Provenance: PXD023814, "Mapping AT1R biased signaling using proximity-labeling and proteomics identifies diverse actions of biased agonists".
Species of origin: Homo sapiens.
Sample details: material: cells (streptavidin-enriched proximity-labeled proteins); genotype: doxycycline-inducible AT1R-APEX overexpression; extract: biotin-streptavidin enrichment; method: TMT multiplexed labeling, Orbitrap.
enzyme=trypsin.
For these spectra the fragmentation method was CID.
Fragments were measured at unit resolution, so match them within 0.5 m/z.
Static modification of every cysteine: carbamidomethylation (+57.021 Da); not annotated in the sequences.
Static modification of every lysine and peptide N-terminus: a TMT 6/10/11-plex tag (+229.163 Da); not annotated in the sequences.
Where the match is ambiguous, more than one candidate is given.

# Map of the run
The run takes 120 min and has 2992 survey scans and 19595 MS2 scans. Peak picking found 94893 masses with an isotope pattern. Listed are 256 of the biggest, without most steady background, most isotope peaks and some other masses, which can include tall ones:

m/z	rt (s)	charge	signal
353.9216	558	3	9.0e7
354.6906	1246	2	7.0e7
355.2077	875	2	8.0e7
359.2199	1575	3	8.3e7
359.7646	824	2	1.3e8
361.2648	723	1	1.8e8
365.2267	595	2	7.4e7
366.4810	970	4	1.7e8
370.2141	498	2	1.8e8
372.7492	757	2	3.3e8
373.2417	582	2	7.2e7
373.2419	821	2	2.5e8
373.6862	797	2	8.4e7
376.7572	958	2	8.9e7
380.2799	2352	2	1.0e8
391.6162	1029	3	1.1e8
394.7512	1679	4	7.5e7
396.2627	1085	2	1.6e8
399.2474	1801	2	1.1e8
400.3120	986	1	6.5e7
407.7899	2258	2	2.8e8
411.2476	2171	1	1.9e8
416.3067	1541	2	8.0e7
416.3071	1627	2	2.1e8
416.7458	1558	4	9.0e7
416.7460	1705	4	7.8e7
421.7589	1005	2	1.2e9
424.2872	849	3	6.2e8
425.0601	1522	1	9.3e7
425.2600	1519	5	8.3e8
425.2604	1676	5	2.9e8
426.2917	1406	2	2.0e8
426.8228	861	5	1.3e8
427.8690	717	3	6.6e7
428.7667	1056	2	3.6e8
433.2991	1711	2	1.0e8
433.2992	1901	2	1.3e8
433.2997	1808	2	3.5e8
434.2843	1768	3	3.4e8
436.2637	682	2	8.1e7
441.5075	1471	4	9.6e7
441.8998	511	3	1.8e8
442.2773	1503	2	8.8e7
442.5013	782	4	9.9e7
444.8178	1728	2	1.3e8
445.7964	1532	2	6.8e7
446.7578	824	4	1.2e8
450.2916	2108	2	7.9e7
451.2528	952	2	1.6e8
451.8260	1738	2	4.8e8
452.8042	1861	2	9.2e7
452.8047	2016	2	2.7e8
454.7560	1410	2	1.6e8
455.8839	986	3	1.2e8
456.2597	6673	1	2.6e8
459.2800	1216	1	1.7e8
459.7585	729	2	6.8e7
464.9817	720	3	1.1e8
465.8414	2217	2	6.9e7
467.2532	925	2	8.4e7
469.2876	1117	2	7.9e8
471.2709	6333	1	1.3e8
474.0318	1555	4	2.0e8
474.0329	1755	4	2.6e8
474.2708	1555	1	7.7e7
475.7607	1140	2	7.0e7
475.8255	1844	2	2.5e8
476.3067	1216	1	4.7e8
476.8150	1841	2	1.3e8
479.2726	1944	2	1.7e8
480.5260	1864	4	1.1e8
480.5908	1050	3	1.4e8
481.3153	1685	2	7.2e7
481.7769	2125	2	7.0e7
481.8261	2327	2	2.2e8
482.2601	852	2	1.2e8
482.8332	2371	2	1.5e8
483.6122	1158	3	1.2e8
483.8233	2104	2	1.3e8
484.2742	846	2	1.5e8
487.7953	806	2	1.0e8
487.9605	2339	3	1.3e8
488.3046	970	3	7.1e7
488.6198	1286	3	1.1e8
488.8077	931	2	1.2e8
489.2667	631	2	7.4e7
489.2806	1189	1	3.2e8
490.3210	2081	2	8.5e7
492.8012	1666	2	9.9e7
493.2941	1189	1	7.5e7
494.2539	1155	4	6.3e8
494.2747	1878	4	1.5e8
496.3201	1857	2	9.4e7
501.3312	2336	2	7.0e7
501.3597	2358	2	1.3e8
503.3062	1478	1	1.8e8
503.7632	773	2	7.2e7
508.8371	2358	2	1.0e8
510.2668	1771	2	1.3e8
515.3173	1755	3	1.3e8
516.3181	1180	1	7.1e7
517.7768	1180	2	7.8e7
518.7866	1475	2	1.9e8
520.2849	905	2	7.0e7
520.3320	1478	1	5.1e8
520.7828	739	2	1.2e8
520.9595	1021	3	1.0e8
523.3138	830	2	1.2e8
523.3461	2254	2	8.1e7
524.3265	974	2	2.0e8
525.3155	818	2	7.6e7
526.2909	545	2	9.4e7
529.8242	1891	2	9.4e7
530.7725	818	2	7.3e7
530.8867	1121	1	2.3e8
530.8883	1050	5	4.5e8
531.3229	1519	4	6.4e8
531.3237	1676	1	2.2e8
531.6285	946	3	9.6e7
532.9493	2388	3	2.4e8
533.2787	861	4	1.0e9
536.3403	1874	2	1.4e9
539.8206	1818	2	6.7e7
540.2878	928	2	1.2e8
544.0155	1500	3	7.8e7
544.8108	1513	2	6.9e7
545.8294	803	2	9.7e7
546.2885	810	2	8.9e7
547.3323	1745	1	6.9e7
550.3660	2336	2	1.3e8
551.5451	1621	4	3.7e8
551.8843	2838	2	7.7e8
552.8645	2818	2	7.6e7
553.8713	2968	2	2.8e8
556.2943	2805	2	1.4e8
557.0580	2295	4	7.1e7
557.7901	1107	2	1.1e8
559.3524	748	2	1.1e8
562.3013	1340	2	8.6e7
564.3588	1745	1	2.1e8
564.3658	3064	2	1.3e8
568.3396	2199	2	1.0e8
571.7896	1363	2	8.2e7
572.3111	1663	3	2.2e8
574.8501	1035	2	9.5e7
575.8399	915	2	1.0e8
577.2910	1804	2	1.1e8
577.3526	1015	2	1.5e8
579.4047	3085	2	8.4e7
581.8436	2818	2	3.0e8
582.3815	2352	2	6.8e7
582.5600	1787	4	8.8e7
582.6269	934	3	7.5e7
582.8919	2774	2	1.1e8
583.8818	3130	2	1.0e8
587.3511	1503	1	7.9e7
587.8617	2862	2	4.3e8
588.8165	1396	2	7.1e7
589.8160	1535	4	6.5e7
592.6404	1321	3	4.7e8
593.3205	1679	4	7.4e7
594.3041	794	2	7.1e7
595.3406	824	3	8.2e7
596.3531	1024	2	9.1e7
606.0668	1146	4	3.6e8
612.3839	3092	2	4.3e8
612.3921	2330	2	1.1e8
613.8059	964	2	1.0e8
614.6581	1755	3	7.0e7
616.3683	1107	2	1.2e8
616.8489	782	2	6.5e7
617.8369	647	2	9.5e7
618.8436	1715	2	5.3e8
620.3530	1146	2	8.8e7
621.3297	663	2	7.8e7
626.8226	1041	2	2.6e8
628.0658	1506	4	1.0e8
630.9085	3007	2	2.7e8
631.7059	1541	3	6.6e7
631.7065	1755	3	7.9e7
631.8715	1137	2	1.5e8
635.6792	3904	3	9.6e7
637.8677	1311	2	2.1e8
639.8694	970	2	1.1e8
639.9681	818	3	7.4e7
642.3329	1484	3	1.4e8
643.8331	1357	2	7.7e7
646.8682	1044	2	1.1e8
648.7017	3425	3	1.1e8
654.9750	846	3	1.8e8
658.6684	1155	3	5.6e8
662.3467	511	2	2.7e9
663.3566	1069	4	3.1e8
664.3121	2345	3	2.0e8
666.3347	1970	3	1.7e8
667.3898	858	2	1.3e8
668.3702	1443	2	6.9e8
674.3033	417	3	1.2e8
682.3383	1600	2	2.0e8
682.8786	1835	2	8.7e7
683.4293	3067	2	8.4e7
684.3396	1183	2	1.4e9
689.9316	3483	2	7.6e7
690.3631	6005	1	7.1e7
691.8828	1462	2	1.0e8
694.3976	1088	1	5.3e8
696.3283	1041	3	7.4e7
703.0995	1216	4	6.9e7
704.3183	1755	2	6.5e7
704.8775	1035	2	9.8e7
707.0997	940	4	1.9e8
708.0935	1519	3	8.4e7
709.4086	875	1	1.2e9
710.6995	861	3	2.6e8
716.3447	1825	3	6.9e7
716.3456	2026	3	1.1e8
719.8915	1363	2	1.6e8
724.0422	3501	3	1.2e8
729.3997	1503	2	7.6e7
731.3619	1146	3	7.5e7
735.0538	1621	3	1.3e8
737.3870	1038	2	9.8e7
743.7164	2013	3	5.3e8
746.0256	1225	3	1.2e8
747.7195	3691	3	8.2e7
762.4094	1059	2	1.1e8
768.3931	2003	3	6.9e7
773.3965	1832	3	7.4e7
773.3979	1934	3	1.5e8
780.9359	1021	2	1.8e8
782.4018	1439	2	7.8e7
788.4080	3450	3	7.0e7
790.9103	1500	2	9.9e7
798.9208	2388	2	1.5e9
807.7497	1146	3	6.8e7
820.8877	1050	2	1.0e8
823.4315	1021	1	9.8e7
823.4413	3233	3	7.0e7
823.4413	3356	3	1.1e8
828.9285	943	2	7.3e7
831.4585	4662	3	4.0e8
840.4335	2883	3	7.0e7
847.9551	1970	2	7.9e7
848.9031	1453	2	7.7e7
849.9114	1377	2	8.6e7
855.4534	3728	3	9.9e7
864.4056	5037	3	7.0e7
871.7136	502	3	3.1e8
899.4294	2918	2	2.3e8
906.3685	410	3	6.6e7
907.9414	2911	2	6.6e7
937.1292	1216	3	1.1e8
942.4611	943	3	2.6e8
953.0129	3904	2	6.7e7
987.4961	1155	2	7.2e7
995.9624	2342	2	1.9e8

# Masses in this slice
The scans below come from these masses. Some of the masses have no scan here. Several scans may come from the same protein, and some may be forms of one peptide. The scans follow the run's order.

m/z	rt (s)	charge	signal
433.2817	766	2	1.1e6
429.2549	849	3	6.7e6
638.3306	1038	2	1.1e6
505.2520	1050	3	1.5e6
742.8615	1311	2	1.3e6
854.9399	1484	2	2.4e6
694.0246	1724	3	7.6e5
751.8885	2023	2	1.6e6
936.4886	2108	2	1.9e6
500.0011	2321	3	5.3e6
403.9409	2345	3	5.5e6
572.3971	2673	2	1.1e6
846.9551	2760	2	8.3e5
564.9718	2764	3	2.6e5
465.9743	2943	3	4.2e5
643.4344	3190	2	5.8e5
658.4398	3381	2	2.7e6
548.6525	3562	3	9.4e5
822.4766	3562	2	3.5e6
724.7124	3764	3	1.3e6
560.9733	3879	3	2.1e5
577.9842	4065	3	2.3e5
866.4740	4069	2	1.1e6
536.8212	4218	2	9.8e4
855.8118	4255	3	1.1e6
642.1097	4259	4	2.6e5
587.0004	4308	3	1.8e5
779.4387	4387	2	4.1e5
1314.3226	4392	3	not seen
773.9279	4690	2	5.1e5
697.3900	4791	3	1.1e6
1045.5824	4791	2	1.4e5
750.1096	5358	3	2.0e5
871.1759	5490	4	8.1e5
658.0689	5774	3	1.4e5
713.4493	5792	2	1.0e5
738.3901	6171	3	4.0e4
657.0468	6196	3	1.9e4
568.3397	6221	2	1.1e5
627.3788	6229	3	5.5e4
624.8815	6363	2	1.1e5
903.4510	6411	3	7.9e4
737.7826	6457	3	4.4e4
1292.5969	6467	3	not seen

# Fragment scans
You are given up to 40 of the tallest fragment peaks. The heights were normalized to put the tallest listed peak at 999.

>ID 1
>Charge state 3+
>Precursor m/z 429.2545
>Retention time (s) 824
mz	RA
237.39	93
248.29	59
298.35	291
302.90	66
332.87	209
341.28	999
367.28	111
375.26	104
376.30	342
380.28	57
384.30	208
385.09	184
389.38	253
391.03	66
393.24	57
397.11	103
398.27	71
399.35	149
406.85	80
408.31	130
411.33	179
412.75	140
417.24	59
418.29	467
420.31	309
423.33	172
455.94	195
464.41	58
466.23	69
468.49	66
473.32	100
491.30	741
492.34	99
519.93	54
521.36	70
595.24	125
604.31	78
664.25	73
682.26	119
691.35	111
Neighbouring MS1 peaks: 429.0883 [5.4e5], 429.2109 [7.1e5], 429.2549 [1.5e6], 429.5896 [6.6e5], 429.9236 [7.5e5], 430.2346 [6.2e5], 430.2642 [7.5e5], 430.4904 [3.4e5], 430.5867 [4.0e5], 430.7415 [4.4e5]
Best hit: HVESIDK
ID confidence: firm, 99%
Source protein: Leucine-rich repeat-containing protein 1 (LRRC1, Q9BTT6)
Assigned peaks:
y1+: 376.30
y2+: 491.30
y3+: 604.31
y3++: 302.90
y4+: 691.35
b1+: 367.28
b2+: 466.23
b3+: 595.24
b3++: 298.35
b4+: 682.26
b6++: 455.94
y2-H2O+: 473.32
b4-H2O+: 664.25
b4-H2O++: 332.87
b5-H2O++: 389.38
p-H2O+++: 423.33
y2+ 13C: 492.34

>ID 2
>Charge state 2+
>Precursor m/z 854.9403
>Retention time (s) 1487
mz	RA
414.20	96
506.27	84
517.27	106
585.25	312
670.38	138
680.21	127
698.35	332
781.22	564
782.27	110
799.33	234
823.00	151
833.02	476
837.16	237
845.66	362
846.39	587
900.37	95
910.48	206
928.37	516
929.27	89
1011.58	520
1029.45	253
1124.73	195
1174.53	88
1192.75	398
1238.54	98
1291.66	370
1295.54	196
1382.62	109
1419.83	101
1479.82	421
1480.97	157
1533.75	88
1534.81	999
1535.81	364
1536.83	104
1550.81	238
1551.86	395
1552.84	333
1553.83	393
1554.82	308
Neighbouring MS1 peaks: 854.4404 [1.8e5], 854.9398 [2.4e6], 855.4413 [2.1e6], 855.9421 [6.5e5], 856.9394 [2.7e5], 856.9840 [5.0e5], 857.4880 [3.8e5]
Best hit: PSGNLTETYVQDR
ID confidence: firm, 99%
Source protein: Filamin-A (FLNA, P21333)
Assigned peaks:
y4+: 517.27
y5+: 680.21
y6+: 781.22
y8+: 1011.58
y8++: 506.27
y9+: 1124.73
y10+: 1238.54
y11+: 1295.54
y12+: 1382.62
b2+: 414.20
b4+: 585.25
b5+: 698.35
b6+: 799.33
b7+: 928.37
b8+: 1029.45
b9+: 1192.75
b10+: 1291.66
b11+: 1419.83
b12+: 1534.81
b9-H2O+: 1174.53
a5+: 670.38
a7+: 900.37
y7+ or b7-H2O+: 910.48
p-H2O++: 845.66
y6+ 13C: 782.27
b7+ 13C: 929.27
b12+ 13C: 1535.81

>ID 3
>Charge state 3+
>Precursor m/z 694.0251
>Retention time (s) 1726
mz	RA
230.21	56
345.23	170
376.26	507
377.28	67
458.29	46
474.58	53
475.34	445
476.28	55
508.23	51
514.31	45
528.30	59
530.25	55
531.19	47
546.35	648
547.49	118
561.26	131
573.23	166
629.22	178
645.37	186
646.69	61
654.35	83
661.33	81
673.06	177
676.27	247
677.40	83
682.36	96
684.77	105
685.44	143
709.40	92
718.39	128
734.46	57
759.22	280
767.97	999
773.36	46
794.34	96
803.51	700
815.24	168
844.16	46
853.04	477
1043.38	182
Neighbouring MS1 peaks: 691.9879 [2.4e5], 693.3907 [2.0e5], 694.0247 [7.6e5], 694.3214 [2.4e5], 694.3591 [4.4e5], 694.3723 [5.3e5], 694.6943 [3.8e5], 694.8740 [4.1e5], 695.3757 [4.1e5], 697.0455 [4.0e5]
Best hit: YDPEGDNTGEQVAVK
ID confidence: firm, 99%
Source protein: Tyrosine-protein kinase JAK1 (JAK1, P23458)
Assigned peaks:
y1+: 376.26
y2+: 475.34
y3+: 546.35
b2+: 508.23
b4+: 734.46
b8++: 561.26
b10++: 654.35
b11++: 718.39
b12++: 767.97
b13++: 803.51
b14++: 853.04
y2-NH3+: 458.29
y3-H2O+: 528.30
b11-H2O++: 709.40
b13-H2O++: 794.34
y4+ or y10++: 645.37
y1+ 13C: 377.28
y2+ 13C: 476.28
y3+ 13C: 547.49

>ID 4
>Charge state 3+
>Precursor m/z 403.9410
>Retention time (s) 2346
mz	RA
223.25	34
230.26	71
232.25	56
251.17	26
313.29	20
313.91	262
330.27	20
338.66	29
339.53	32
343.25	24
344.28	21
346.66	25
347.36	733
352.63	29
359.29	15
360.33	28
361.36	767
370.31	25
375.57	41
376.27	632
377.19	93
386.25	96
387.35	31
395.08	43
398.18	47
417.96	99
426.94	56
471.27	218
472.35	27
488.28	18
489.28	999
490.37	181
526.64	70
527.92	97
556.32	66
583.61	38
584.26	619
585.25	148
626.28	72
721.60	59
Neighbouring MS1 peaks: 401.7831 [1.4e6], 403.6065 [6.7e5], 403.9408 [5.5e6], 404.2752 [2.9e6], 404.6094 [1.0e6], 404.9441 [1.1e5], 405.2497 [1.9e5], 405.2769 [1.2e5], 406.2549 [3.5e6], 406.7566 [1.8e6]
Best hit: GALLHLK
ID confidence: firm, 99%
Source protein: Leucine-rich repeat-containing protein 1 (LRRC1, Q9BTT6)
Assigned peaks:
y1+: 376.27
y2+: 489.28
y3+: 626.28
y3++: 313.91
y4++: 370.31
y5++: 426.94
b3+: 471.27
b4+: 584.26
b5+: 721.60
b5++: 361.36
b6++: 417.96
a2+: 330.27
y1+ 13C: 377.19
y2+ 13C: 490.37
b4+ 13C: 585.25

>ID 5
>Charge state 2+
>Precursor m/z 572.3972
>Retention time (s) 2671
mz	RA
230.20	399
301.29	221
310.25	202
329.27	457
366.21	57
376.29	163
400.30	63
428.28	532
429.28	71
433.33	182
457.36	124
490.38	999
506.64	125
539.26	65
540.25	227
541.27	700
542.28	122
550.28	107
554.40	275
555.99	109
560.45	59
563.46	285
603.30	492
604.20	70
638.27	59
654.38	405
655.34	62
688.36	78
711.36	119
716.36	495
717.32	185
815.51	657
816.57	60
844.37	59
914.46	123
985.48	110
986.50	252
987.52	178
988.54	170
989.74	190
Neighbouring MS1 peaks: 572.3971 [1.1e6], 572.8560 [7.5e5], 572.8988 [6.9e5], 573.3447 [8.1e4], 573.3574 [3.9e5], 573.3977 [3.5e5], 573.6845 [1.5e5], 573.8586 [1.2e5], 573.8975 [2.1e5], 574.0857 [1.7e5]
Best hit: VVLIGGK
ID confidence: firm, 99%
Source protein: Heterogeneous nuclear ribonucleoprotein K (HNRNPK, P61978)
Assigned peaks:
y1+: 376.29
y2+: 433.33
y3+: 490.38
y4+: 603.30
y5+: 716.36
y6+: 815.51
b1+: 329.27
b2+: 428.28
b3+: 541.27
b4+: 654.38
b5+: 711.36
a1+: 301.29
a2+: 400.30
p-H2O++: 563.46
b2+ 13C: 429.28
b3+ 13C: 542.28
y4+ 13C: 604.20
b4+ 13C: 655.34
y5+ 13C: 717.32
y6+ 13C: 816.57

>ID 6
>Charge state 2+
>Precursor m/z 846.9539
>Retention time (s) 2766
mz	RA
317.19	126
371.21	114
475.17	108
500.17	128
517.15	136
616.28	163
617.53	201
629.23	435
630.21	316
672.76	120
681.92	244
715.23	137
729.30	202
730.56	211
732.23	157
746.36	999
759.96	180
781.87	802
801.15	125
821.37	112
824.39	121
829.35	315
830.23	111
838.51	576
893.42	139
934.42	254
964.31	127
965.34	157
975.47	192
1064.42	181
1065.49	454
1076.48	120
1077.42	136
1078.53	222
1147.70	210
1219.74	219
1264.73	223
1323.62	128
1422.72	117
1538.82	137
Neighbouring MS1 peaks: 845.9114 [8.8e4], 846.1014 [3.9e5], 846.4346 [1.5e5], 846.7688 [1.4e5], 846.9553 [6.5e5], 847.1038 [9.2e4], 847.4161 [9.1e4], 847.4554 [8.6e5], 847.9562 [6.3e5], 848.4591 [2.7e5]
Best hit: SISVLYGDEEVPR
ID confidence: firm, 99%
Source protein: Filamin-A (FLNA, P21333)
Assigned peaks:
y3+: 371.21
y4+: 500.17
y5+: 629.23
y7+: 801.15
y8+: 964.31
y9+: 1077.42
b1+: 317.19
b3+: 517.15
b4+: 616.28
b5+: 729.30
b8+: 1064.42

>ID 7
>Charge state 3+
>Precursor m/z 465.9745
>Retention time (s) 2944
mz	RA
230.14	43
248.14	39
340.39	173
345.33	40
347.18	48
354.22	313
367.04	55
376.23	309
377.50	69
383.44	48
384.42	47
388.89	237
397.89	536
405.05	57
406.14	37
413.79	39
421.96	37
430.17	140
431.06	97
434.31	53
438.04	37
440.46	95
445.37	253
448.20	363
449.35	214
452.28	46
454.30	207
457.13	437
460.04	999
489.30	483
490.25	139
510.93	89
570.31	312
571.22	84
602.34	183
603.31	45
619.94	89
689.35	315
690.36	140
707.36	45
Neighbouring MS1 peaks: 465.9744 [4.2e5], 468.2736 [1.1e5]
Best hit: LNIHSIIK
ID confidence: firm, 99%
Source protein: Dynamin-binding protein (DNMBP, Q6XZF7)
Assigned peaks:
y1+: 376.23
y2+: 489.30
y3+: 602.34
y4+: 689.35
y5++: 413.79
b2+: 457.13
b3+: 570.31
b4+: 707.36
b4++: 354.22
b5++: 397.89
b6++: 454.30
b7++: 510.93
b5-H2O++: 388.89
b6-H2O++: 445.37
p-H2O+++: 460.04
y2+ 13C: 490.25
b3+ 13C: 571.22
y3+ 13C: 603.31
y4+ 13C: 690.36

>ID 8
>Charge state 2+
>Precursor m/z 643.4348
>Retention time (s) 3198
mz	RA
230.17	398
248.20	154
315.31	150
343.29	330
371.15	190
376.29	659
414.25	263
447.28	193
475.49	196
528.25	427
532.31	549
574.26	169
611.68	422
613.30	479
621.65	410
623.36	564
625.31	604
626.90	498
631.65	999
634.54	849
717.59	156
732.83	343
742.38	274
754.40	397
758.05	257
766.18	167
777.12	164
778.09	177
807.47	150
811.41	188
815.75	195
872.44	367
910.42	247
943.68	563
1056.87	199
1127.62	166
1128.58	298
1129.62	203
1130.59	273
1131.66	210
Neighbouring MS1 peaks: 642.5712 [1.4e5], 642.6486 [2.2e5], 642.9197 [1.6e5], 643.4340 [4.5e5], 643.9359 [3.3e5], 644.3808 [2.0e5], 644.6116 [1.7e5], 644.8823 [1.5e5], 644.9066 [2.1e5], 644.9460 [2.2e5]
Best hit: LAGGIIGVK
ID confidence: firm, 99%
Source protein: Heterogeneous nuclear ribonucleoprotein K (HNRNPK, P61978)
Assigned peaks:
y1+: 376.29
y2+: 475.49
y3+: 532.31
y7+: 872.44
y8+: 943.68
b1+: 343.29
b2+: 414.25
b4+: 528.25
b6+: 754.40
b7+: 811.41
b8+: 910.42
b5-H2O+: 623.36
a1+: 315.31
p-H2O++: 634.54

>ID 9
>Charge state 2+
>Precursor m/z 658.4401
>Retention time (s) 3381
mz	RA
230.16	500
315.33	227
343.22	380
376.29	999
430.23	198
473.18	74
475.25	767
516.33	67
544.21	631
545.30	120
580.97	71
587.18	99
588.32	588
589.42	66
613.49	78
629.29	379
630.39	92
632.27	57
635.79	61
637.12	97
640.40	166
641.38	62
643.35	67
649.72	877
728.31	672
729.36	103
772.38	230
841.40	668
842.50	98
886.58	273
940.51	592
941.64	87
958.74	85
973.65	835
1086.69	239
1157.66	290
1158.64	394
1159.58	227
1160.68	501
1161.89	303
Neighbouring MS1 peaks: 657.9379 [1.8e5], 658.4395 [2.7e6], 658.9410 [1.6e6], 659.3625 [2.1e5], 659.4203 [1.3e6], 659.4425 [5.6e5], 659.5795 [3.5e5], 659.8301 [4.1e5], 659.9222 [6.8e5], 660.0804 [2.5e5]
Best hit: LSNLALVK
ID confidence: firm, 99%
Source protein: Programmed cell death protein 5 (PDCD5, O14737)
Assigned peaks:
y1+: 376.29
y2+: 475.25
y3+: 588.32
y5+: 772.38
y6+: 886.58
y7+: 973.65
b1+: 343.22
b2+: 430.23
b3+: 544.21
b5+: 728.31
b6+: 841.40
b7+: 940.51
b4-NH3+: 640.40
a1+: 315.33
a3+: 516.33
p-H2O++: 649.72
b3+ 13C: 545.30
y3+ 13C: 589.42
b5+ 13C: 729.36
b6+ 13C: 842.50
b7+ 13C: 941.64

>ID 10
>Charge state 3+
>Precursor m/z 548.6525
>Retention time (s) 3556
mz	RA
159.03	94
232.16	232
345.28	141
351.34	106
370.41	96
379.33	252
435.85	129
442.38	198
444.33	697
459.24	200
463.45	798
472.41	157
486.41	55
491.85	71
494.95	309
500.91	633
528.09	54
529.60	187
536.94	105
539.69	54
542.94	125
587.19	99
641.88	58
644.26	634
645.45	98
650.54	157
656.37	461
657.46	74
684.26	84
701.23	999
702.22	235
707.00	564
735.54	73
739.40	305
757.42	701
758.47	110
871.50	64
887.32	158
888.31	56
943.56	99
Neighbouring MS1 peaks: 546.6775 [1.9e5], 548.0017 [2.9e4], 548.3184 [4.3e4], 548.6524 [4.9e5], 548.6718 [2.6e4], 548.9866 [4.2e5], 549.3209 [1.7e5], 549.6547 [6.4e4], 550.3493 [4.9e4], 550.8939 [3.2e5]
Best hit: IVTITWGGQNIGR
ID confidence: firm, 99%
Source protein: Filamin-A (FLNA, P21333)
Assigned peaks:
y2+: 232.16
y3+: 345.28
y4+: 459.24
y5+: 587.19
y6+: 644.26
y7+: 701.23
y7++: 351.34
y8+: 887.32
y8++: 444.33
y9++: 494.95
b2+: 442.38
b4+: 656.37
b5+: 757.42
b5++: 379.33
b6+: 943.56
b6++: 472.41
b7++: 500.91
b8++: 529.60
b10++: 650.54
b11++: 707.00
b12++: 735.54
y7-NH3+: 684.26
b5-H2O+: 739.40
b6-H2O++: 463.45
b7-H2O++: 491.85
immonium W: 159.03
y6+ 13C: 645.45
b4+ 13C: 657.46
y7+ 13C: 702.22
b5+ 13C: 758.47
y8+ 13C: 888.31

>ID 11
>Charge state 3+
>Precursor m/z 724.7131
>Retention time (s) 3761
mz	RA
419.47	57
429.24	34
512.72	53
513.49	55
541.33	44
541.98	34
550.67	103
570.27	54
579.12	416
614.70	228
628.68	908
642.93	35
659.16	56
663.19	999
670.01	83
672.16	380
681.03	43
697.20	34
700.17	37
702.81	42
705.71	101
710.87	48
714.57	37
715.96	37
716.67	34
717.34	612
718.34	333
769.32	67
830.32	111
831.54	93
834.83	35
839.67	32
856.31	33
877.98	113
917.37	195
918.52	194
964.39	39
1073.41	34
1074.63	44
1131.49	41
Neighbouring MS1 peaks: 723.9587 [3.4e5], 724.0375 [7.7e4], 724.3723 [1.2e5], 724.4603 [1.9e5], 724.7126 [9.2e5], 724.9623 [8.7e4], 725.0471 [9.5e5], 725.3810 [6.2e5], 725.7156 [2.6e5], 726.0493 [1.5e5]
Best hit: HTAMVSWGGVSIPNSPFR
ID confidence: firm, 99%
Source protein: Filamin-A (FLNA, P21333)
Assigned peaks:
y6+: 717.34
y7+: 830.32
y8+: 917.37
y10+: 1073.41
b4+: 670.01
b5+: 769.32
b6+: 856.31
b8++: 550.67
b9++: 579.12
b10++: 628.68
b11++: 672.16
y6-NH3+: 700.17
y6+ 13C: 718.34

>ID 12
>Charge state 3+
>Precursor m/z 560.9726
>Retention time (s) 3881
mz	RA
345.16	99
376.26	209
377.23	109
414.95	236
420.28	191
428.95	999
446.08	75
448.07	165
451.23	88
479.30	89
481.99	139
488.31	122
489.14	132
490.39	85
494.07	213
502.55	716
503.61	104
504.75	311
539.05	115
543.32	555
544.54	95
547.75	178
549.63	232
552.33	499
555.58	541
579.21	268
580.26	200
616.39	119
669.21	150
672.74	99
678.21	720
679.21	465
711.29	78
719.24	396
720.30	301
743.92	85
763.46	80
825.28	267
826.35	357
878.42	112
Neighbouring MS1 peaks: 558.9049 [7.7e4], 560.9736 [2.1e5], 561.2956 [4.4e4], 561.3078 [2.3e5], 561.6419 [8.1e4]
Best hit: DIFNHFVQLYR
ID confidence: firm, 99%
Source protein: Zinc finger FYVE domain-containing protein 9 (ZFYVE9, O95405)
Assigned peaks:
y3+: 451.23
y4+: 579.21
y5+: 678.21
y6+: 825.28
y7++: 481.99
y8++: 539.05
y10++: 669.21
y10+++: 446.08
b1+: 345.16
b4+: 719.24
b5++: 428.95
b6++: 502.55
b9++: 672.74

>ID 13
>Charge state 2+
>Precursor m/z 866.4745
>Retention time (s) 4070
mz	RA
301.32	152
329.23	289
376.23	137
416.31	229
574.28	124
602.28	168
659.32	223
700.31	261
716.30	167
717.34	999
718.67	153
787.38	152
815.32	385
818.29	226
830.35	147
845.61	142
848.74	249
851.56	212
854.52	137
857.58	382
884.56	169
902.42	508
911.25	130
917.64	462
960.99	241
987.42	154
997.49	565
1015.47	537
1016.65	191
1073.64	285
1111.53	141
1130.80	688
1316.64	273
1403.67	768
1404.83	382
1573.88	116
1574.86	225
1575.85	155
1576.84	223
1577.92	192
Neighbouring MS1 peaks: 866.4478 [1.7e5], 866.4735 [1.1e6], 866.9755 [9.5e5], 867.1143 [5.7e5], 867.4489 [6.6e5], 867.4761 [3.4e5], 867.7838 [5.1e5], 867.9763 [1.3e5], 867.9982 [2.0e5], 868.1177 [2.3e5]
Against scan 11, the neutral mass is about 440.18 Da lighter. Recurring here: that scan's y6+, y7+, y8+ and y10+. Shifted by that mass: that scan's b5+ to 329.23 (b1+ here), b6+ to 416.31 (b2+ here).
Best hit: VSWGGVSIPNSPFR
ID confidence: firm, 99%
Source protein: Filamin-A (FLNA, P21333)
Assigned peaks:
y6+: 717.34
y7+: 830.35
y8+: 917.64
y10+: 1073.64
y11+: 1130.80
y12+: 1316.64
y13+: 1403.67
b1+: 329.23
b2+: 416.31
b3+: 602.28
b4+: 659.32
b5+: 716.30
b6+: 815.32
b7+: 902.42
b8+: 1015.47
y6-NH3+: 700.31
b7-H2O+: 884.56
b8-H2O+: 997.49
a1+: 301.32
a3+: 574.28
a6+: 787.38
p-H2O++: 857.58
y13+ 13C: 1404.83

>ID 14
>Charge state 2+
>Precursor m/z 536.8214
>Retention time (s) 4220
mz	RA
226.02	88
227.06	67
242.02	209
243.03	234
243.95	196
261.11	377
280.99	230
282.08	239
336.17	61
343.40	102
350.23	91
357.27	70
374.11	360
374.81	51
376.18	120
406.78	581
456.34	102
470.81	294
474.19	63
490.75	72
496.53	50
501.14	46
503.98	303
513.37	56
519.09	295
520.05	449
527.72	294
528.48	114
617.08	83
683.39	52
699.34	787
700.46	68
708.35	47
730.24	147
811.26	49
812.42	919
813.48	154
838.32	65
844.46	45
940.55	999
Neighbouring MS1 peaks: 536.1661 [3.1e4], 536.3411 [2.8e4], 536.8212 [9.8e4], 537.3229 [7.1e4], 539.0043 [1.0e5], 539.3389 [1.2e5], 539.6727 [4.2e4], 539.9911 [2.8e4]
Best hit: LLGWIQN
ID confidence: firm, 99%
Source protein: Filamin-A (FLNA, P21333) (or a close relative)
Assigned peaks:
y2+: 261.11
y3+: 374.11
y5+: 617.08
y6+: 730.24
b1+: 343.40
b2+: 456.34
b3+: 513.37
b4+: 699.34
b5+: 812.42
b6+: 940.55
y2-H2O+: 243.03
p-H2O++: 527.72
b4+ 13C: 700.46
b5+ 13C: 813.48

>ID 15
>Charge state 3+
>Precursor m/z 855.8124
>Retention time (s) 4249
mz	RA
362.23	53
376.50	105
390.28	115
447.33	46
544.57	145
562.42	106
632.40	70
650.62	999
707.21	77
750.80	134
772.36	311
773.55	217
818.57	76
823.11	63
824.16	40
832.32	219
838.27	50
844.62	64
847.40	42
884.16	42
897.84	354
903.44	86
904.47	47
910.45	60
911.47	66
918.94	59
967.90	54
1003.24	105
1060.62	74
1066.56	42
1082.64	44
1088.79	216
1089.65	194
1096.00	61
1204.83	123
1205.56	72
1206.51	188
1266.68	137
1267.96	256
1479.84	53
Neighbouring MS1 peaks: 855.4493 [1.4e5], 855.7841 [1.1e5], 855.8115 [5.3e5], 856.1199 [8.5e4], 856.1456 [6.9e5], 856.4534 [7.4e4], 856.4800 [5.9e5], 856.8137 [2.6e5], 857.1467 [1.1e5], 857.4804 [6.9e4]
Best hit: CPSGVKPDLSYMPIWK
ID confidence: firm, 99%
Source protein: Receptor tyrosine-protein kinase erbB-2 (ERBB2, P04626)
Assigned peaks:
y1+: 376.50
y2+: 562.42
y4+: 772.36
y5+: 903.44
y6+: 1066.56
y8+: 1266.68
y11++: 918.94
y12++: 967.90
y15++: 1088.79
b1+: 390.28
b6++: 544.57
b8++: 650.62
b9++: 707.21
b10++: 750.80
b11++: 832.32
b12++: 897.84
b11-H2O++: 823.11
a1+: 362.23
y5+ 13C: 904.47

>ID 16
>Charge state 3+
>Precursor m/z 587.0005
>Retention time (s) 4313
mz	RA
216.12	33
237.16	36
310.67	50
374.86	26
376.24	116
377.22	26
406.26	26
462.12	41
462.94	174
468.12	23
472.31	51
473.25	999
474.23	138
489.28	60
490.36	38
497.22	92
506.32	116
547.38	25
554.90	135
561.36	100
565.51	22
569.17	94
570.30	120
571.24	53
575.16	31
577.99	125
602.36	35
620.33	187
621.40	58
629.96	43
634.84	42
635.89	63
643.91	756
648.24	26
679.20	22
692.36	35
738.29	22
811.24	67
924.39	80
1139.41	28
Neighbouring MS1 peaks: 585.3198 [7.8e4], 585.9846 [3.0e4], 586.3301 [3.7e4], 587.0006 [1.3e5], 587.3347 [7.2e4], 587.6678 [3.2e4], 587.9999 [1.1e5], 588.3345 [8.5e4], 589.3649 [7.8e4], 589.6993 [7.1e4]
Best hit: SVMTYLSQFPK
ID confidence: firm, 99%
Source protein: Filamin-A (FLNA, P21333) (or a close relative)
Assigned peaks:
y1+: 376.24
y2+: 473.25
y2++: 237.16
y3+: 620.33
y3++: 310.67
y4++: 374.86
b4+: 648.24
b5+: 811.24
b5++: 406.26
b6+: 924.39
b6++: 462.94
b7++: 506.32
b8+: 1139.41
b8++: 570.30
b9++: 643.91
b10++: 692.36
y3-H2O+: 602.36
b7-H2O++: 497.22
b8-H2O++: 561.36
b9-H2O++: 634.84
y1+ 13C: 377.22
y2+ 13C: 474.23
y3+ 13C: 621.40

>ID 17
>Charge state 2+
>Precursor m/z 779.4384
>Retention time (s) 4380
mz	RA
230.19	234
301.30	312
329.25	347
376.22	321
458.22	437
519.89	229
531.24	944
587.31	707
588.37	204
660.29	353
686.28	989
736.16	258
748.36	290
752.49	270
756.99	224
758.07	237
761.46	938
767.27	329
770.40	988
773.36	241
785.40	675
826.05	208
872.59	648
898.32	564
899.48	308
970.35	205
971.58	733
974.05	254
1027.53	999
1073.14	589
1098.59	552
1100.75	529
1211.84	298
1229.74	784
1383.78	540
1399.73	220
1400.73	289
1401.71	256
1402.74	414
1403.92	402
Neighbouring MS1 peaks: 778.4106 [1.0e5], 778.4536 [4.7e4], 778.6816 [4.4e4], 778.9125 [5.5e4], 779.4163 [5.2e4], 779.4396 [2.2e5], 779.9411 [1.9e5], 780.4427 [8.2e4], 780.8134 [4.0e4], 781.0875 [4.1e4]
Best hit: VEEVVLEAIGDR
ID confidence: firm, 99%
Source protein: Paralemmin-3 (PALM3, A6NDB9)
Assigned peaks:
y5+: 531.24
y6+: 660.29
y7+: 773.36
y8+: 872.59
y9+: 971.58
y10+: 1100.75
y11+: 1229.74
b1+: 329.25
b2+: 458.22
b3+: 587.31
b4+: 686.28
b5+: 785.40
b7+: 1027.53
b8+: 1098.59
b9+: 1211.84
b11+: 1383.78
a1+: 301.30
p-H2O++: 770.40
b3+ 13C: 588.37

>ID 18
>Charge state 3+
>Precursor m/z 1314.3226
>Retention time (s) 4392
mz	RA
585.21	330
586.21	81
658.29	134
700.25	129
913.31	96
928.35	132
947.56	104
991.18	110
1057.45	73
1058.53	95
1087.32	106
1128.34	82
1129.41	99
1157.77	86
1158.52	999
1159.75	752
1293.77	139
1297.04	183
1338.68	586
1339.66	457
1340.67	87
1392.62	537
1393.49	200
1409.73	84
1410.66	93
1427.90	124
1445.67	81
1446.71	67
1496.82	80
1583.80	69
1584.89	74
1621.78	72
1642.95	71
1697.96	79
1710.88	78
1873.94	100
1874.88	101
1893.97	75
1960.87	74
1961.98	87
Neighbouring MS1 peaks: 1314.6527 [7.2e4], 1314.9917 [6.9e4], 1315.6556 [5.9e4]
Best hit: AEPMPSASSAPPASSLYSSPVNSSAPLAEDIDPELAR
ID confidence: firm, 99%
Source protein: Hepatocyte growth factor-regulated tyrosine kinase substrate (HGS, O14964)
Assigned peaks:
y5+: 585.21
y6+: 700.25
y8+: 928.35
y9+: 1057.45
y10+: 1128.34
y12+: 1338.68
y13+: 1409.73
y14+: 1496.82
y15+: 1583.80
y16+: 1697.96
y18+: 1893.97
y18++: 947.56
y19++: 991.18
y27++: 1392.62
y28++: 1427.90
b4+: 658.29
b7+: 913.31
b9+: 1087.32
b10+: 1158.52
b16+: 1710.88
b17+: 1873.94
b18+: 1960.87
b31++: 1621.78
y32-H2O++: 1584.89
y5+ 13C: 586.21
y12+ 13C: 1339.66
y13+ 13C: 1410.66
b17+ 13C: 1874.88
b18+ 13C: 1961.98

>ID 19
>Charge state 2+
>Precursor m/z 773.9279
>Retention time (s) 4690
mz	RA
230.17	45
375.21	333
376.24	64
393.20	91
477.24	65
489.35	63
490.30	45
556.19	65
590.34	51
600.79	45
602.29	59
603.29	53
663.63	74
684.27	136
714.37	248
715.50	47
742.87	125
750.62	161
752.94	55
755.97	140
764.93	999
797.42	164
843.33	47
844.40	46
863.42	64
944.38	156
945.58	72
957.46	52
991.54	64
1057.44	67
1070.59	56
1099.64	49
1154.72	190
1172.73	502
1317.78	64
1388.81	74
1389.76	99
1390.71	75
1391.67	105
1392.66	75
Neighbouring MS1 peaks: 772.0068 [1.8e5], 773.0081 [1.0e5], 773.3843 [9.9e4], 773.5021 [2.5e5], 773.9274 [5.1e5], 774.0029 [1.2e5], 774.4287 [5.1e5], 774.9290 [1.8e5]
Best hit: YYQLFLDSLR
ID confidence: firm, 99%
Source protein: KIF-binding protein (KIFBP, Q96EK5)
Assigned peaks:
y3+: 375.21
y6+: 750.62
y7+: 863.42
y8+: 991.54
y9+: 1154.72
b1+: 393.20
b2+: 556.19
b3+: 684.27
b4+: 797.42
b5+: 944.38
b6+: 1057.44
b7+: 1172.73
p-H2O++: 764.93
y3+ 13C: 376.24

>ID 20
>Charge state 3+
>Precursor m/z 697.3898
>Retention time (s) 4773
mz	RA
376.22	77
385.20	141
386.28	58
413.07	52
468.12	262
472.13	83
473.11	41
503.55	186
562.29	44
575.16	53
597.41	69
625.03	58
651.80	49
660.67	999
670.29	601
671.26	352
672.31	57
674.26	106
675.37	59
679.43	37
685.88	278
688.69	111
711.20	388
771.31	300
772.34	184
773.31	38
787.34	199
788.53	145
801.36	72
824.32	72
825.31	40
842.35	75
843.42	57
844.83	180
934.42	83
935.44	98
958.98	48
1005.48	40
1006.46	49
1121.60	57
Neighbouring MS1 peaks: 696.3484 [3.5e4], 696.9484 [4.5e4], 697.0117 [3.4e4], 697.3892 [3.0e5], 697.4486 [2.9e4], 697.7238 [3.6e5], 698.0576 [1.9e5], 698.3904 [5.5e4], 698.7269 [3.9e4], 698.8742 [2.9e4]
Best hit: TIMVLFADQATPTSPIR
ID confidence: firm, 99%
Source protein: Filamin-A (FLNA, P21333)
Assigned peaks:
y3+: 385.20
y4+: 472.13
y6+: 670.29
y7+: 771.31
y8+: 842.35
b3+: 575.16
b4+: 674.26
b5+: 787.34
b6+: 934.42
b7+: 1005.48
b10++: 660.67
b11++: 711.20
b14-H2O++ or b14-NH3++: 844.83
b4+ 13C: 675.37
y7+ 13C: 772.34

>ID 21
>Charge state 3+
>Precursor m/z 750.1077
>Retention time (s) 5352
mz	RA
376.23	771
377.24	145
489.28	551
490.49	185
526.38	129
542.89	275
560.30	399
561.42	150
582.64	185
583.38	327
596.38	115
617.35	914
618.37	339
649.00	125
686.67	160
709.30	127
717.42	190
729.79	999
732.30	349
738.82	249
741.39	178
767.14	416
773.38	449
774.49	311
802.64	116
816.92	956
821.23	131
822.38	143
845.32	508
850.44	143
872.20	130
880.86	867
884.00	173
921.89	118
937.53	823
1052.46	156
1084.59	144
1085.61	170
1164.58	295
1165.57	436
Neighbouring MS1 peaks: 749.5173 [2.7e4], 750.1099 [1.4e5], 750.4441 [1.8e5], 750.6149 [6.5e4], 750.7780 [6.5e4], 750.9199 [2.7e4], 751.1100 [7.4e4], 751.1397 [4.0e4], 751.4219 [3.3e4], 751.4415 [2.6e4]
Best hit: MSVFQTQLPTLGVGALK
ID confidence: good, 90%
Source protein: Protein transport protein Sec24A (SEC24A, O95486)
Assigned peaks:
y1+: 376.23
y2+: 489.28
y3+: 560.30
y4+: 617.35
y6+: 773.38
y9+: 1084.59
y9++: 542.89
b5+: 822.38
b7++: 526.38
b8+: 1164.58
b8++: 582.64
b11++: 738.82
b12++: 767.14
b13++: 816.92
b14++: 845.32
b15++: 880.86
b16++: 937.53
y1+ 13C: 377.24
y3+ 13C: 561.42
y4+ 13C: 618.37

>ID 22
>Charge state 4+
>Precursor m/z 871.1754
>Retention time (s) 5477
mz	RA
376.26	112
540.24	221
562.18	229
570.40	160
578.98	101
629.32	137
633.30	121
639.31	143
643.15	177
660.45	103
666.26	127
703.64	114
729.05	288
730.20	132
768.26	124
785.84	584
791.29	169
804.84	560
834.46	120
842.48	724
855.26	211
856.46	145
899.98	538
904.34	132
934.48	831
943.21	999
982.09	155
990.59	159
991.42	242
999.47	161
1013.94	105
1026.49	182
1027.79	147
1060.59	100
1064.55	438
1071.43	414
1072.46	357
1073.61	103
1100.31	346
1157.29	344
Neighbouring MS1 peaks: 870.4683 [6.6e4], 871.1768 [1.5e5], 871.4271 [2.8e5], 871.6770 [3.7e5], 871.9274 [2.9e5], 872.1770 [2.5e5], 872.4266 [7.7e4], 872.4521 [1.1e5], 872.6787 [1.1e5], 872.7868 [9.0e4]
Best hit: DLAMMIHDQGDLIDSIEANVESSEVHVER
ID confidence: firm, 99%
Source protein: Syntaxin-12 (STX12, Q86Y82)
Assigned peaks:
y4+: 540.24
y5+: 639.31
y6+: 768.26
y7+: 855.26
y9+: 1071.43
y18++: 1013.94
b4+: 660.45
b5+: 791.29
b6+: 904.34
b8++: 578.98
b11++: 729.05
b12++: 785.84
b15++: 943.21
b16++: 999.47
b16-H2O++: 990.59
y9+ 13C: 1072.46

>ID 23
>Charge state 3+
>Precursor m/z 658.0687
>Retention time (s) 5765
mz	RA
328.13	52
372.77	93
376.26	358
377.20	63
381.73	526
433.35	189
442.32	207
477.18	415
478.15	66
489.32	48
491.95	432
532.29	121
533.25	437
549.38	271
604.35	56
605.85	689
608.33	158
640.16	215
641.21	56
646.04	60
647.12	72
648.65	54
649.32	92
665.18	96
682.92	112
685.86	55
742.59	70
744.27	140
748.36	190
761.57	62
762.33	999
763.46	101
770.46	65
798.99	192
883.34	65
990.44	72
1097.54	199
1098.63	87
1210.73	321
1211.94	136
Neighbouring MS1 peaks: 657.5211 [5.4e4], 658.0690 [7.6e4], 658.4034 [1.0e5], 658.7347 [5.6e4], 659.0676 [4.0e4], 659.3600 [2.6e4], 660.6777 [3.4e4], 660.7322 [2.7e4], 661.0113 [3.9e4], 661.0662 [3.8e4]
Best hit: VLNLTLVDLPGMTK
ID confidence: firm, 99%
Source protein: Dynamin-1 (DNM1, Q05193)
Assigned peaks:
y1+: 376.26
y2+: 477.18
y3+: 608.33
y4+: 665.18
y5+: 762.33
y5++: 381.73
y7+: 990.44
b2+: 442.32
b5+: 770.46
b6+: 883.34
b7++: 491.95
b8+: 1097.54
b8++: 549.38
b9+: 1210.73
b9++: 605.85
b11++: 682.92
b12++: 748.36
b13++: 798.99
y5-H2O+: 744.27
y1+ 13C: 377.20
y2+ 13C: 478.15
y5+ 13C: 763.46
b8+ 13C: 1098.63

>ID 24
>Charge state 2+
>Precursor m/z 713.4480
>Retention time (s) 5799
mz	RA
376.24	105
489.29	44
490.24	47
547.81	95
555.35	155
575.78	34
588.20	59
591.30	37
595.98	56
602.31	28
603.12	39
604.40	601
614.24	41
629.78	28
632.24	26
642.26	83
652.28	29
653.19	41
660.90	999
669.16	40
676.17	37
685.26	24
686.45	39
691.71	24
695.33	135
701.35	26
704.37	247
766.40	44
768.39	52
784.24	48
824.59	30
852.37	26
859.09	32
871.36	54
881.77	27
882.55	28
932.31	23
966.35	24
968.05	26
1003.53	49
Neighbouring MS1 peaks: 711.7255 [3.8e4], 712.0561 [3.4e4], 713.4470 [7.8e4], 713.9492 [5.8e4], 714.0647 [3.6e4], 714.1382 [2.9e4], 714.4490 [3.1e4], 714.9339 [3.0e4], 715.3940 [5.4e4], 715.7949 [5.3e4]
Best hit: LVISPLNQLLS
ID confidence: good, 85%
Source protein: Dynamin-binding protein (DNMBP, Q6XZF7)
Assigned peaks:
y7+: 784.24
y8+: 871.36
b3+: 555.35
b4+: 642.26
b6+: 852.37
y7-H2O+: 766.40
a4+: 614.24
p-H2O++: 704.37

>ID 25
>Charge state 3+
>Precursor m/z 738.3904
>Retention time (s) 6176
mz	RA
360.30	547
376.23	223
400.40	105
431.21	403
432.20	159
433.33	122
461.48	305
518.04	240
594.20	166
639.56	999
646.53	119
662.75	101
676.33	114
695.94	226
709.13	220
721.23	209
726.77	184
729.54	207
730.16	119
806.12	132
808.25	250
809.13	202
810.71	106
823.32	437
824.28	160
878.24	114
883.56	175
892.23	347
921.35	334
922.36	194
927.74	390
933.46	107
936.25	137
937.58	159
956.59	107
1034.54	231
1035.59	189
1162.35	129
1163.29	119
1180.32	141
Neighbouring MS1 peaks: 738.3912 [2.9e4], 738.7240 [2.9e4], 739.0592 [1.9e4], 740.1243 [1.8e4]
Best hit: VAFFNILNELNDYAGQR
ID confidence: firm, 99%
Source protein: Formin-binding protein 1-like (FNBP1L, Q5T0N5)
Assigned peaks:
y3+: 360.30
y4+: 431.21
y5+: 594.20
y6+: 709.13
y7+: 823.32
y8+: 936.25
b5+: 808.25
b6+: 921.35
b6++: 461.48
b7+: 1034.54
b9++: 639.56
b10++: 695.94
b12++: 810.71
b13++: 892.23
b14++: 927.74
b4-H2O+: 676.33
y4+ 13C: 432.20
y7+ 13C: 824.28
b6+ 13C: 922.36
b7+ 13C: 1035.59

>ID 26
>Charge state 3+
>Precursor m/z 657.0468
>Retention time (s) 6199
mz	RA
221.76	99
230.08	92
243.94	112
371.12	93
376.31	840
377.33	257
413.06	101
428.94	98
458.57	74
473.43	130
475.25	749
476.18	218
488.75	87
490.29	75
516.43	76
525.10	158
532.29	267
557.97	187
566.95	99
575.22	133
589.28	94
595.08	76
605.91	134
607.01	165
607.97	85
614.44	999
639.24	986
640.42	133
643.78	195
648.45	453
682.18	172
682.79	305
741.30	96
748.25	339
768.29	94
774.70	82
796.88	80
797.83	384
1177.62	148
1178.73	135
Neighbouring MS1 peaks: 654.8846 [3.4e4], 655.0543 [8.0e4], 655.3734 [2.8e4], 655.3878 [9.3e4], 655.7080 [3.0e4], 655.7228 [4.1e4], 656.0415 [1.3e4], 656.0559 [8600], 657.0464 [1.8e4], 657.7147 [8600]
Best hit: no reliable match

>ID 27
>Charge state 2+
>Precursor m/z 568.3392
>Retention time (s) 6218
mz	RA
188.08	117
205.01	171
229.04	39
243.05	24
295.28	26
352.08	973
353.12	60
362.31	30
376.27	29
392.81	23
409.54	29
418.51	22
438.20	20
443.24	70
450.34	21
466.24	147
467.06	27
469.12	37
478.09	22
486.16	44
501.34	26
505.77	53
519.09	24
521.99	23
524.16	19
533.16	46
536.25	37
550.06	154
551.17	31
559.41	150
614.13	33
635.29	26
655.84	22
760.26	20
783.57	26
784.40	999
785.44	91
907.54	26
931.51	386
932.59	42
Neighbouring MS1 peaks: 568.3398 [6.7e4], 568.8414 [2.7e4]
Best hit: TGLLGIFW
ID confidence: good, 95%
Source protein: Protein kish-A (TMEM167A, Q8TBQ9)
Assigned peaks:
y1+: 205.01
y2+: 352.08
y5+: 635.29
b3+: 501.34
b6+: 784.40
b7+: 931.51
y1-NH3+: 188.08
p-H2O++: 559.41
y2+ 13C: 353.12
b6+ 13C: 785.44
b7+ 13C: 932.59

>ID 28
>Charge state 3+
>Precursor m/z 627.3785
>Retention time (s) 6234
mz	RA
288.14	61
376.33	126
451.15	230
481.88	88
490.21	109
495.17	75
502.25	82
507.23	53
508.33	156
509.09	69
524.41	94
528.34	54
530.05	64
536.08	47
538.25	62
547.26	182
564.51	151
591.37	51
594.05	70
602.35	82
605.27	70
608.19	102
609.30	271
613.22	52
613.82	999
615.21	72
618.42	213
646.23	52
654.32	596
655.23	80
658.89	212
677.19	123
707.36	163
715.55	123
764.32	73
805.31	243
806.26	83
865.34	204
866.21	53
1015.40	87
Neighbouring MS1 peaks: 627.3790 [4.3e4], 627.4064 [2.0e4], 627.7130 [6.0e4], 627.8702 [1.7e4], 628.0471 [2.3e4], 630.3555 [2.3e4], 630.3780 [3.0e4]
Best hit: LPDVPNPLQILYIR
ID confidence: firm, 99%
Source protein: FAD synthase (FLAD1, Q8NFF5)
Assigned peaks:
y2+: 288.14
y3+: 451.15
y5+: 677.19
y6+: 805.31
y8+: 1015.40
y8++: 508.33
y10++: 613.82
b4+: 654.32
b5++: 376.33
b6+: 865.34
b7++: 481.88
b9++: 602.35
b10++: 658.89
b11++: 715.55
y4-NH3+: 547.26
b4+ 13C: 655.23
y6+ 13C: 806.26
b6+ 13C: 866.21

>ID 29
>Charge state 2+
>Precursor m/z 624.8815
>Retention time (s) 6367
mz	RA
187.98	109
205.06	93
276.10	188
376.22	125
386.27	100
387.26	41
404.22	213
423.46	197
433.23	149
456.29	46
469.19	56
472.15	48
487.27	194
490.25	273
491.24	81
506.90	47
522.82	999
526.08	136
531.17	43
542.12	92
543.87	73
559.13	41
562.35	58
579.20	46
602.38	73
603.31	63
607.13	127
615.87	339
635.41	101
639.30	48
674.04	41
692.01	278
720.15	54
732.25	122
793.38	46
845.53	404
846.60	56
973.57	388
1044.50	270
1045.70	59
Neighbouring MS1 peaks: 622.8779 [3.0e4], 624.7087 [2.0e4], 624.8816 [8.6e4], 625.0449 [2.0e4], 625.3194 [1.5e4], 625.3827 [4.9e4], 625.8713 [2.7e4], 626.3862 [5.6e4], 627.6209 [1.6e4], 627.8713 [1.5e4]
Best hit: ILYLIQAW
ID confidence: firm, 99%
Source protein: Hepatocyte growth factor-regulated tyrosine kinase substrate (HGS, O14964)
Assigned peaks:
y1+: 205.06
y2+: 276.10
y3+: 404.22
y6+: 793.38
b2+: 456.29
b5+: 845.53
b6+: 973.57
b7+: 1044.50
b3-NH3+: 602.38
p-H2O++: 615.87
b5+ 13C: 846.60
b7+ 13C: 1045.70

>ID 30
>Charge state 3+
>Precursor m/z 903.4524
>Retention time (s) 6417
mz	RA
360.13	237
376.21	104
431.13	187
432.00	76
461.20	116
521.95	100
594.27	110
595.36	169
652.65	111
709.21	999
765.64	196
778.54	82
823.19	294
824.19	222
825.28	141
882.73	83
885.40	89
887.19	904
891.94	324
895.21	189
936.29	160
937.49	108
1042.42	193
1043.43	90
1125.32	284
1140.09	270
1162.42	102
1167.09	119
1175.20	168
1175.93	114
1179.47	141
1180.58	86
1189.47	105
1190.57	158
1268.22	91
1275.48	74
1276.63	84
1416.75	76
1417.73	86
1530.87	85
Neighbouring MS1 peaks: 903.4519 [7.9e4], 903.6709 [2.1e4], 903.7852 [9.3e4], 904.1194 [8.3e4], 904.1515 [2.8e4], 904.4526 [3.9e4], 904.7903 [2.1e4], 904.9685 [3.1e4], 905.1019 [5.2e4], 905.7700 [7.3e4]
Against scan 25, the neutral mass is about 495.19 Da heavier. The peaks in common include scan 25's y3+, y4+, y5+, y6+, y7+ and y8+. Shifted by that mass, divided by the ion's charge: scan 25's b6+ to 1416.75 (b10+ here), b9++ to 887.19 (b13++ here), b14++ to 1175.20 (b18++ here).
Best hit: FTSCVAFFNILNELNDYAGQR
ID confidence: firm, 99%
Source protein: Formin-binding protein 1-like (FNBP1L, Q5T0N5)
Assigned peaks:
y3+: 360.13
y4+: 431.13
y5+: 594.27
y6+: 709.21
y7+: 823.19
y8+: 936.29
y10+: 1179.47
b6+: 895.21
b7+: 1042.42
b8+: 1189.47
b8++: 595.36
b10+: 1416.75
b11++: 765.64
b13++: 887.19
b18++: 1175.20
y10-NH3+: 1162.42
y4+ 13C: 432.00
b7+ 13C: 1043.43
y10+ 13C: 1180.58

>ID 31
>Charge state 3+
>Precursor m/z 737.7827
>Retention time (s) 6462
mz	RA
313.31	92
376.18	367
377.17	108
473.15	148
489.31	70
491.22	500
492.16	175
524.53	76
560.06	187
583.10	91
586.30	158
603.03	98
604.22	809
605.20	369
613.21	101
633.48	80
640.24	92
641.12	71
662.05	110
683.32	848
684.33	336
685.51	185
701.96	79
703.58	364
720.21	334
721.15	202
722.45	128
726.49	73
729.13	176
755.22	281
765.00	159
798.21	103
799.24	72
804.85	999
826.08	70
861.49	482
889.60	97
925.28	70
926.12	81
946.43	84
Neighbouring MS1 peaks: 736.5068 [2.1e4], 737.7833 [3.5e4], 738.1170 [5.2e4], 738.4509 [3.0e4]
Best hit: ILGGIPGPIAFGWVIDK
ID confidence: firm, 99%
Source protein: Solute carrier organic anion transporter family member 4A1 (SLCO4A1, Q96BD0)
Assigned peaks:
y1+: 376.18
y2+: 491.22
y3+: 604.22
y4+: 703.58
y5+: 889.60
y6+: 946.43
y8++: 583.10
y12++: 765.00
b5+: 683.32
b9++: 524.53
b10++: 560.06
b11++: 633.48
b12++: 662.05
b13++: 755.22
b14++: 804.85
b15++: 861.49
y2-H2O+: 473.15
y3-H2O+: 586.30
y16-H2O++: 926.12
y1+ 13C: 377.17
y2+ 13C: 492.16
y3+ 13C: 605.20
b5+ 13C: 684.33

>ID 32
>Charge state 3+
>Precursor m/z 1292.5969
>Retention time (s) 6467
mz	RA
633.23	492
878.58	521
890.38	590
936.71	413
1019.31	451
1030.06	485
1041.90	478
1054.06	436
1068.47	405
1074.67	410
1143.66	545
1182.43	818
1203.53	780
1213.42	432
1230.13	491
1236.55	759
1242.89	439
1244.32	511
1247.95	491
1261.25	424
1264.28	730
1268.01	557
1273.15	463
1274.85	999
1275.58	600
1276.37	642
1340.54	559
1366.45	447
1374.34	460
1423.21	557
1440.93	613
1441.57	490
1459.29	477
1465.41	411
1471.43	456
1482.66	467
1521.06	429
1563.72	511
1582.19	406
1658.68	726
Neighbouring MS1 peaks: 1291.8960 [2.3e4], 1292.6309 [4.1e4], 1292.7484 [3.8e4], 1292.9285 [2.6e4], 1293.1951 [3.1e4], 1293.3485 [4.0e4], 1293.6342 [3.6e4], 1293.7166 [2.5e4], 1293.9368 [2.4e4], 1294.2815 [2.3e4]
Best hit: SDQ[Deamidated]EEAEGPRAEEDKPDGQAHEPM[Oxidation]PDSHVGR
ID confidence: tentative, 45%
Other contenders: SDQEEAEGPRAEEDKPDGQ[Deamidated]AHEPM[Oxidation]PDSHVGR (speculative, 10%); SENSEDGAAWMQEPGRYSPPPRHMSPTTCTLR via the M+1 peak (speculative, 10%)
Source protein: Rho guanine nucleotide exchange factor 10-like protein (ARHGEF10L, Q9HCE6), if the peptide is right
Assigned peaks (first sequence):
b6+: 890.38
b7+: 1019.31
b13+ or y28++: 1658.68

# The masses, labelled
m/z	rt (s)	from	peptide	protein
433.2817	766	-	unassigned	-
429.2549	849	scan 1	HVESIDK	LRRC1
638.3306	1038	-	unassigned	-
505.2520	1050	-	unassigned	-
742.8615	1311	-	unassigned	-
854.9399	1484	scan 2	PSGNLTETYVQDR	FLNA
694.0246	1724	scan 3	YDPEGDNTGEQVAVK	JAK1
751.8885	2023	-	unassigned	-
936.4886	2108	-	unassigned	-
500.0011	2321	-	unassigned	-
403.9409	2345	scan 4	GALLHLK	LRRC1
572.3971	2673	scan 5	VVLIGGK	HNRNPK
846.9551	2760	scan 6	SISVLYGDEEVPR	FLNA
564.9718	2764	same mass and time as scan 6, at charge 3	SISVLYGDEEVPR	FLNA
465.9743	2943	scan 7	LNIHSIIK	DNMBP
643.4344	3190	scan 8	LAGGIIGVK	HNRNPK
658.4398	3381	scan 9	LSNLALVK	PDCD5
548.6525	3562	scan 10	IVTITWGGQNIGR	FLNA
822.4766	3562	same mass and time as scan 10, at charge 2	IVTITWGGQNIGR	FLNA
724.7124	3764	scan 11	HTAMVSWGGVSIPNSPFR	FLNA
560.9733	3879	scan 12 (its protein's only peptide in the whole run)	DIFNHFVQLYR	ZFYVE9 (rests on one peptide)
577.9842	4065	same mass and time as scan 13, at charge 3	VSWGGVSIPNSPFR	FLNA
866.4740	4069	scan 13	VSWGGVSIPNSPFR	FLNA
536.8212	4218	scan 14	LLGWIQN	FLNA (or a close relative)
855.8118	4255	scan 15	CPSGVKPDLSYMPIWK	ERBB2
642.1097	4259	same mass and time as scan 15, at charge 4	CPSGVKPDLSYMPIWK	ERBB2
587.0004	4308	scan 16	SVMTYLSQFPK	FLNA (or a close relative)
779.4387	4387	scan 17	VEEVVLEAIGDR	PALM3
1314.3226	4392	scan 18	AEPMPSASSAPPASSLYSSPVNSSAPLAEDIDPELAR	HGS
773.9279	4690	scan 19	YYQLFLDSLR	KIFBP
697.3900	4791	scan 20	TIMVLFADQATPTSPIR	FLNA
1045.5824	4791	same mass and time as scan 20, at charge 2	TIMVLFADQATPTSPIR	FLNA
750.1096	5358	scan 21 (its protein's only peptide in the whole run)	MSVFQTQLPTLGVGALK	SEC24A (rests on one peptide)
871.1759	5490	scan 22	DLAMMIHDQGDLIDSIEANVESSEVHVER	STX12
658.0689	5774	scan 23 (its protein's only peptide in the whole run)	VLNLTLVDLPGMTK	DNM1 (rests on one peptide)
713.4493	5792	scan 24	LVISPLNQLLS	DNMBP
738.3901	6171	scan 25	VAFFNILNELNDYAGQR	FNBP1L
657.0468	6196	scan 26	unassigned	-
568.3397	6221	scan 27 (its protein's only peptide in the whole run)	TGLLGIFW	TMEM167A (rests on one peptide)
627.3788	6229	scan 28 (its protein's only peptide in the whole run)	LPDVPNPLQILYIR	FLAD1 (rests on one peptide)
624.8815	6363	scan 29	ILYLIQAW	HGS
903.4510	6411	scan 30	FTSCVAFFNILNELNDYAGQR	FNBP1L
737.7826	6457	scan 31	ILGGIPGPIAFGWVIDK	SLCO4A1
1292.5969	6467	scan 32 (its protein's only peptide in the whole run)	SDQ[Deamidated]EEAEGPRAEEDKPDGQAHEPM[Oxidation]PDSHVGR (only a guess)	ARHGEF10L, if the peptide is right (rests on one peptide)

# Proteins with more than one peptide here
- Scans 1 and 4: 2 peptides of Leucine-rich repeat-containing protein 1 (LRRC1, Q9BTT6). These scans cover residues 13-19 and 194-200 of its 524 residues.
- Scans 2, 6, 10, 11, 13, 14, 16 and 20: 8 peptides of Filamin-A (FLNA, P21333). These scans cover residues 172-178, 256-266, 551-563, 743-760, 847-863, 1300-1312 and 1520-1532 of its 2647 residues. 2 of the peptides could also come from a close relative.
- Scans 5 and 8: 2 peptides of Heterogeneous nuclear ribonucleoprotein K (HNRNPK, P61978). These scans cover residues 155-163 and 192-198 of its 463 residues.
- Scans 7 and 24: 2 peptides of Dynamin-binding protein (DNMBP, Q6XZF7). These scans cover residues 992-999 and 1102-1112 of its 1577 residues.
- Scans 18 and 29: 2 peptides of Hepatocyte growth factor-regulated tyrosine kinase substrate (HGS, O14964). These scans cover residues 108-115 and 292-328 of its 777 residues.
- Scans 25 and 30: 2 peptides of Formin-binding protein 1-like (FNBP1L, Q5T0N5). These scans cover residues 66-86 of its 605 residues.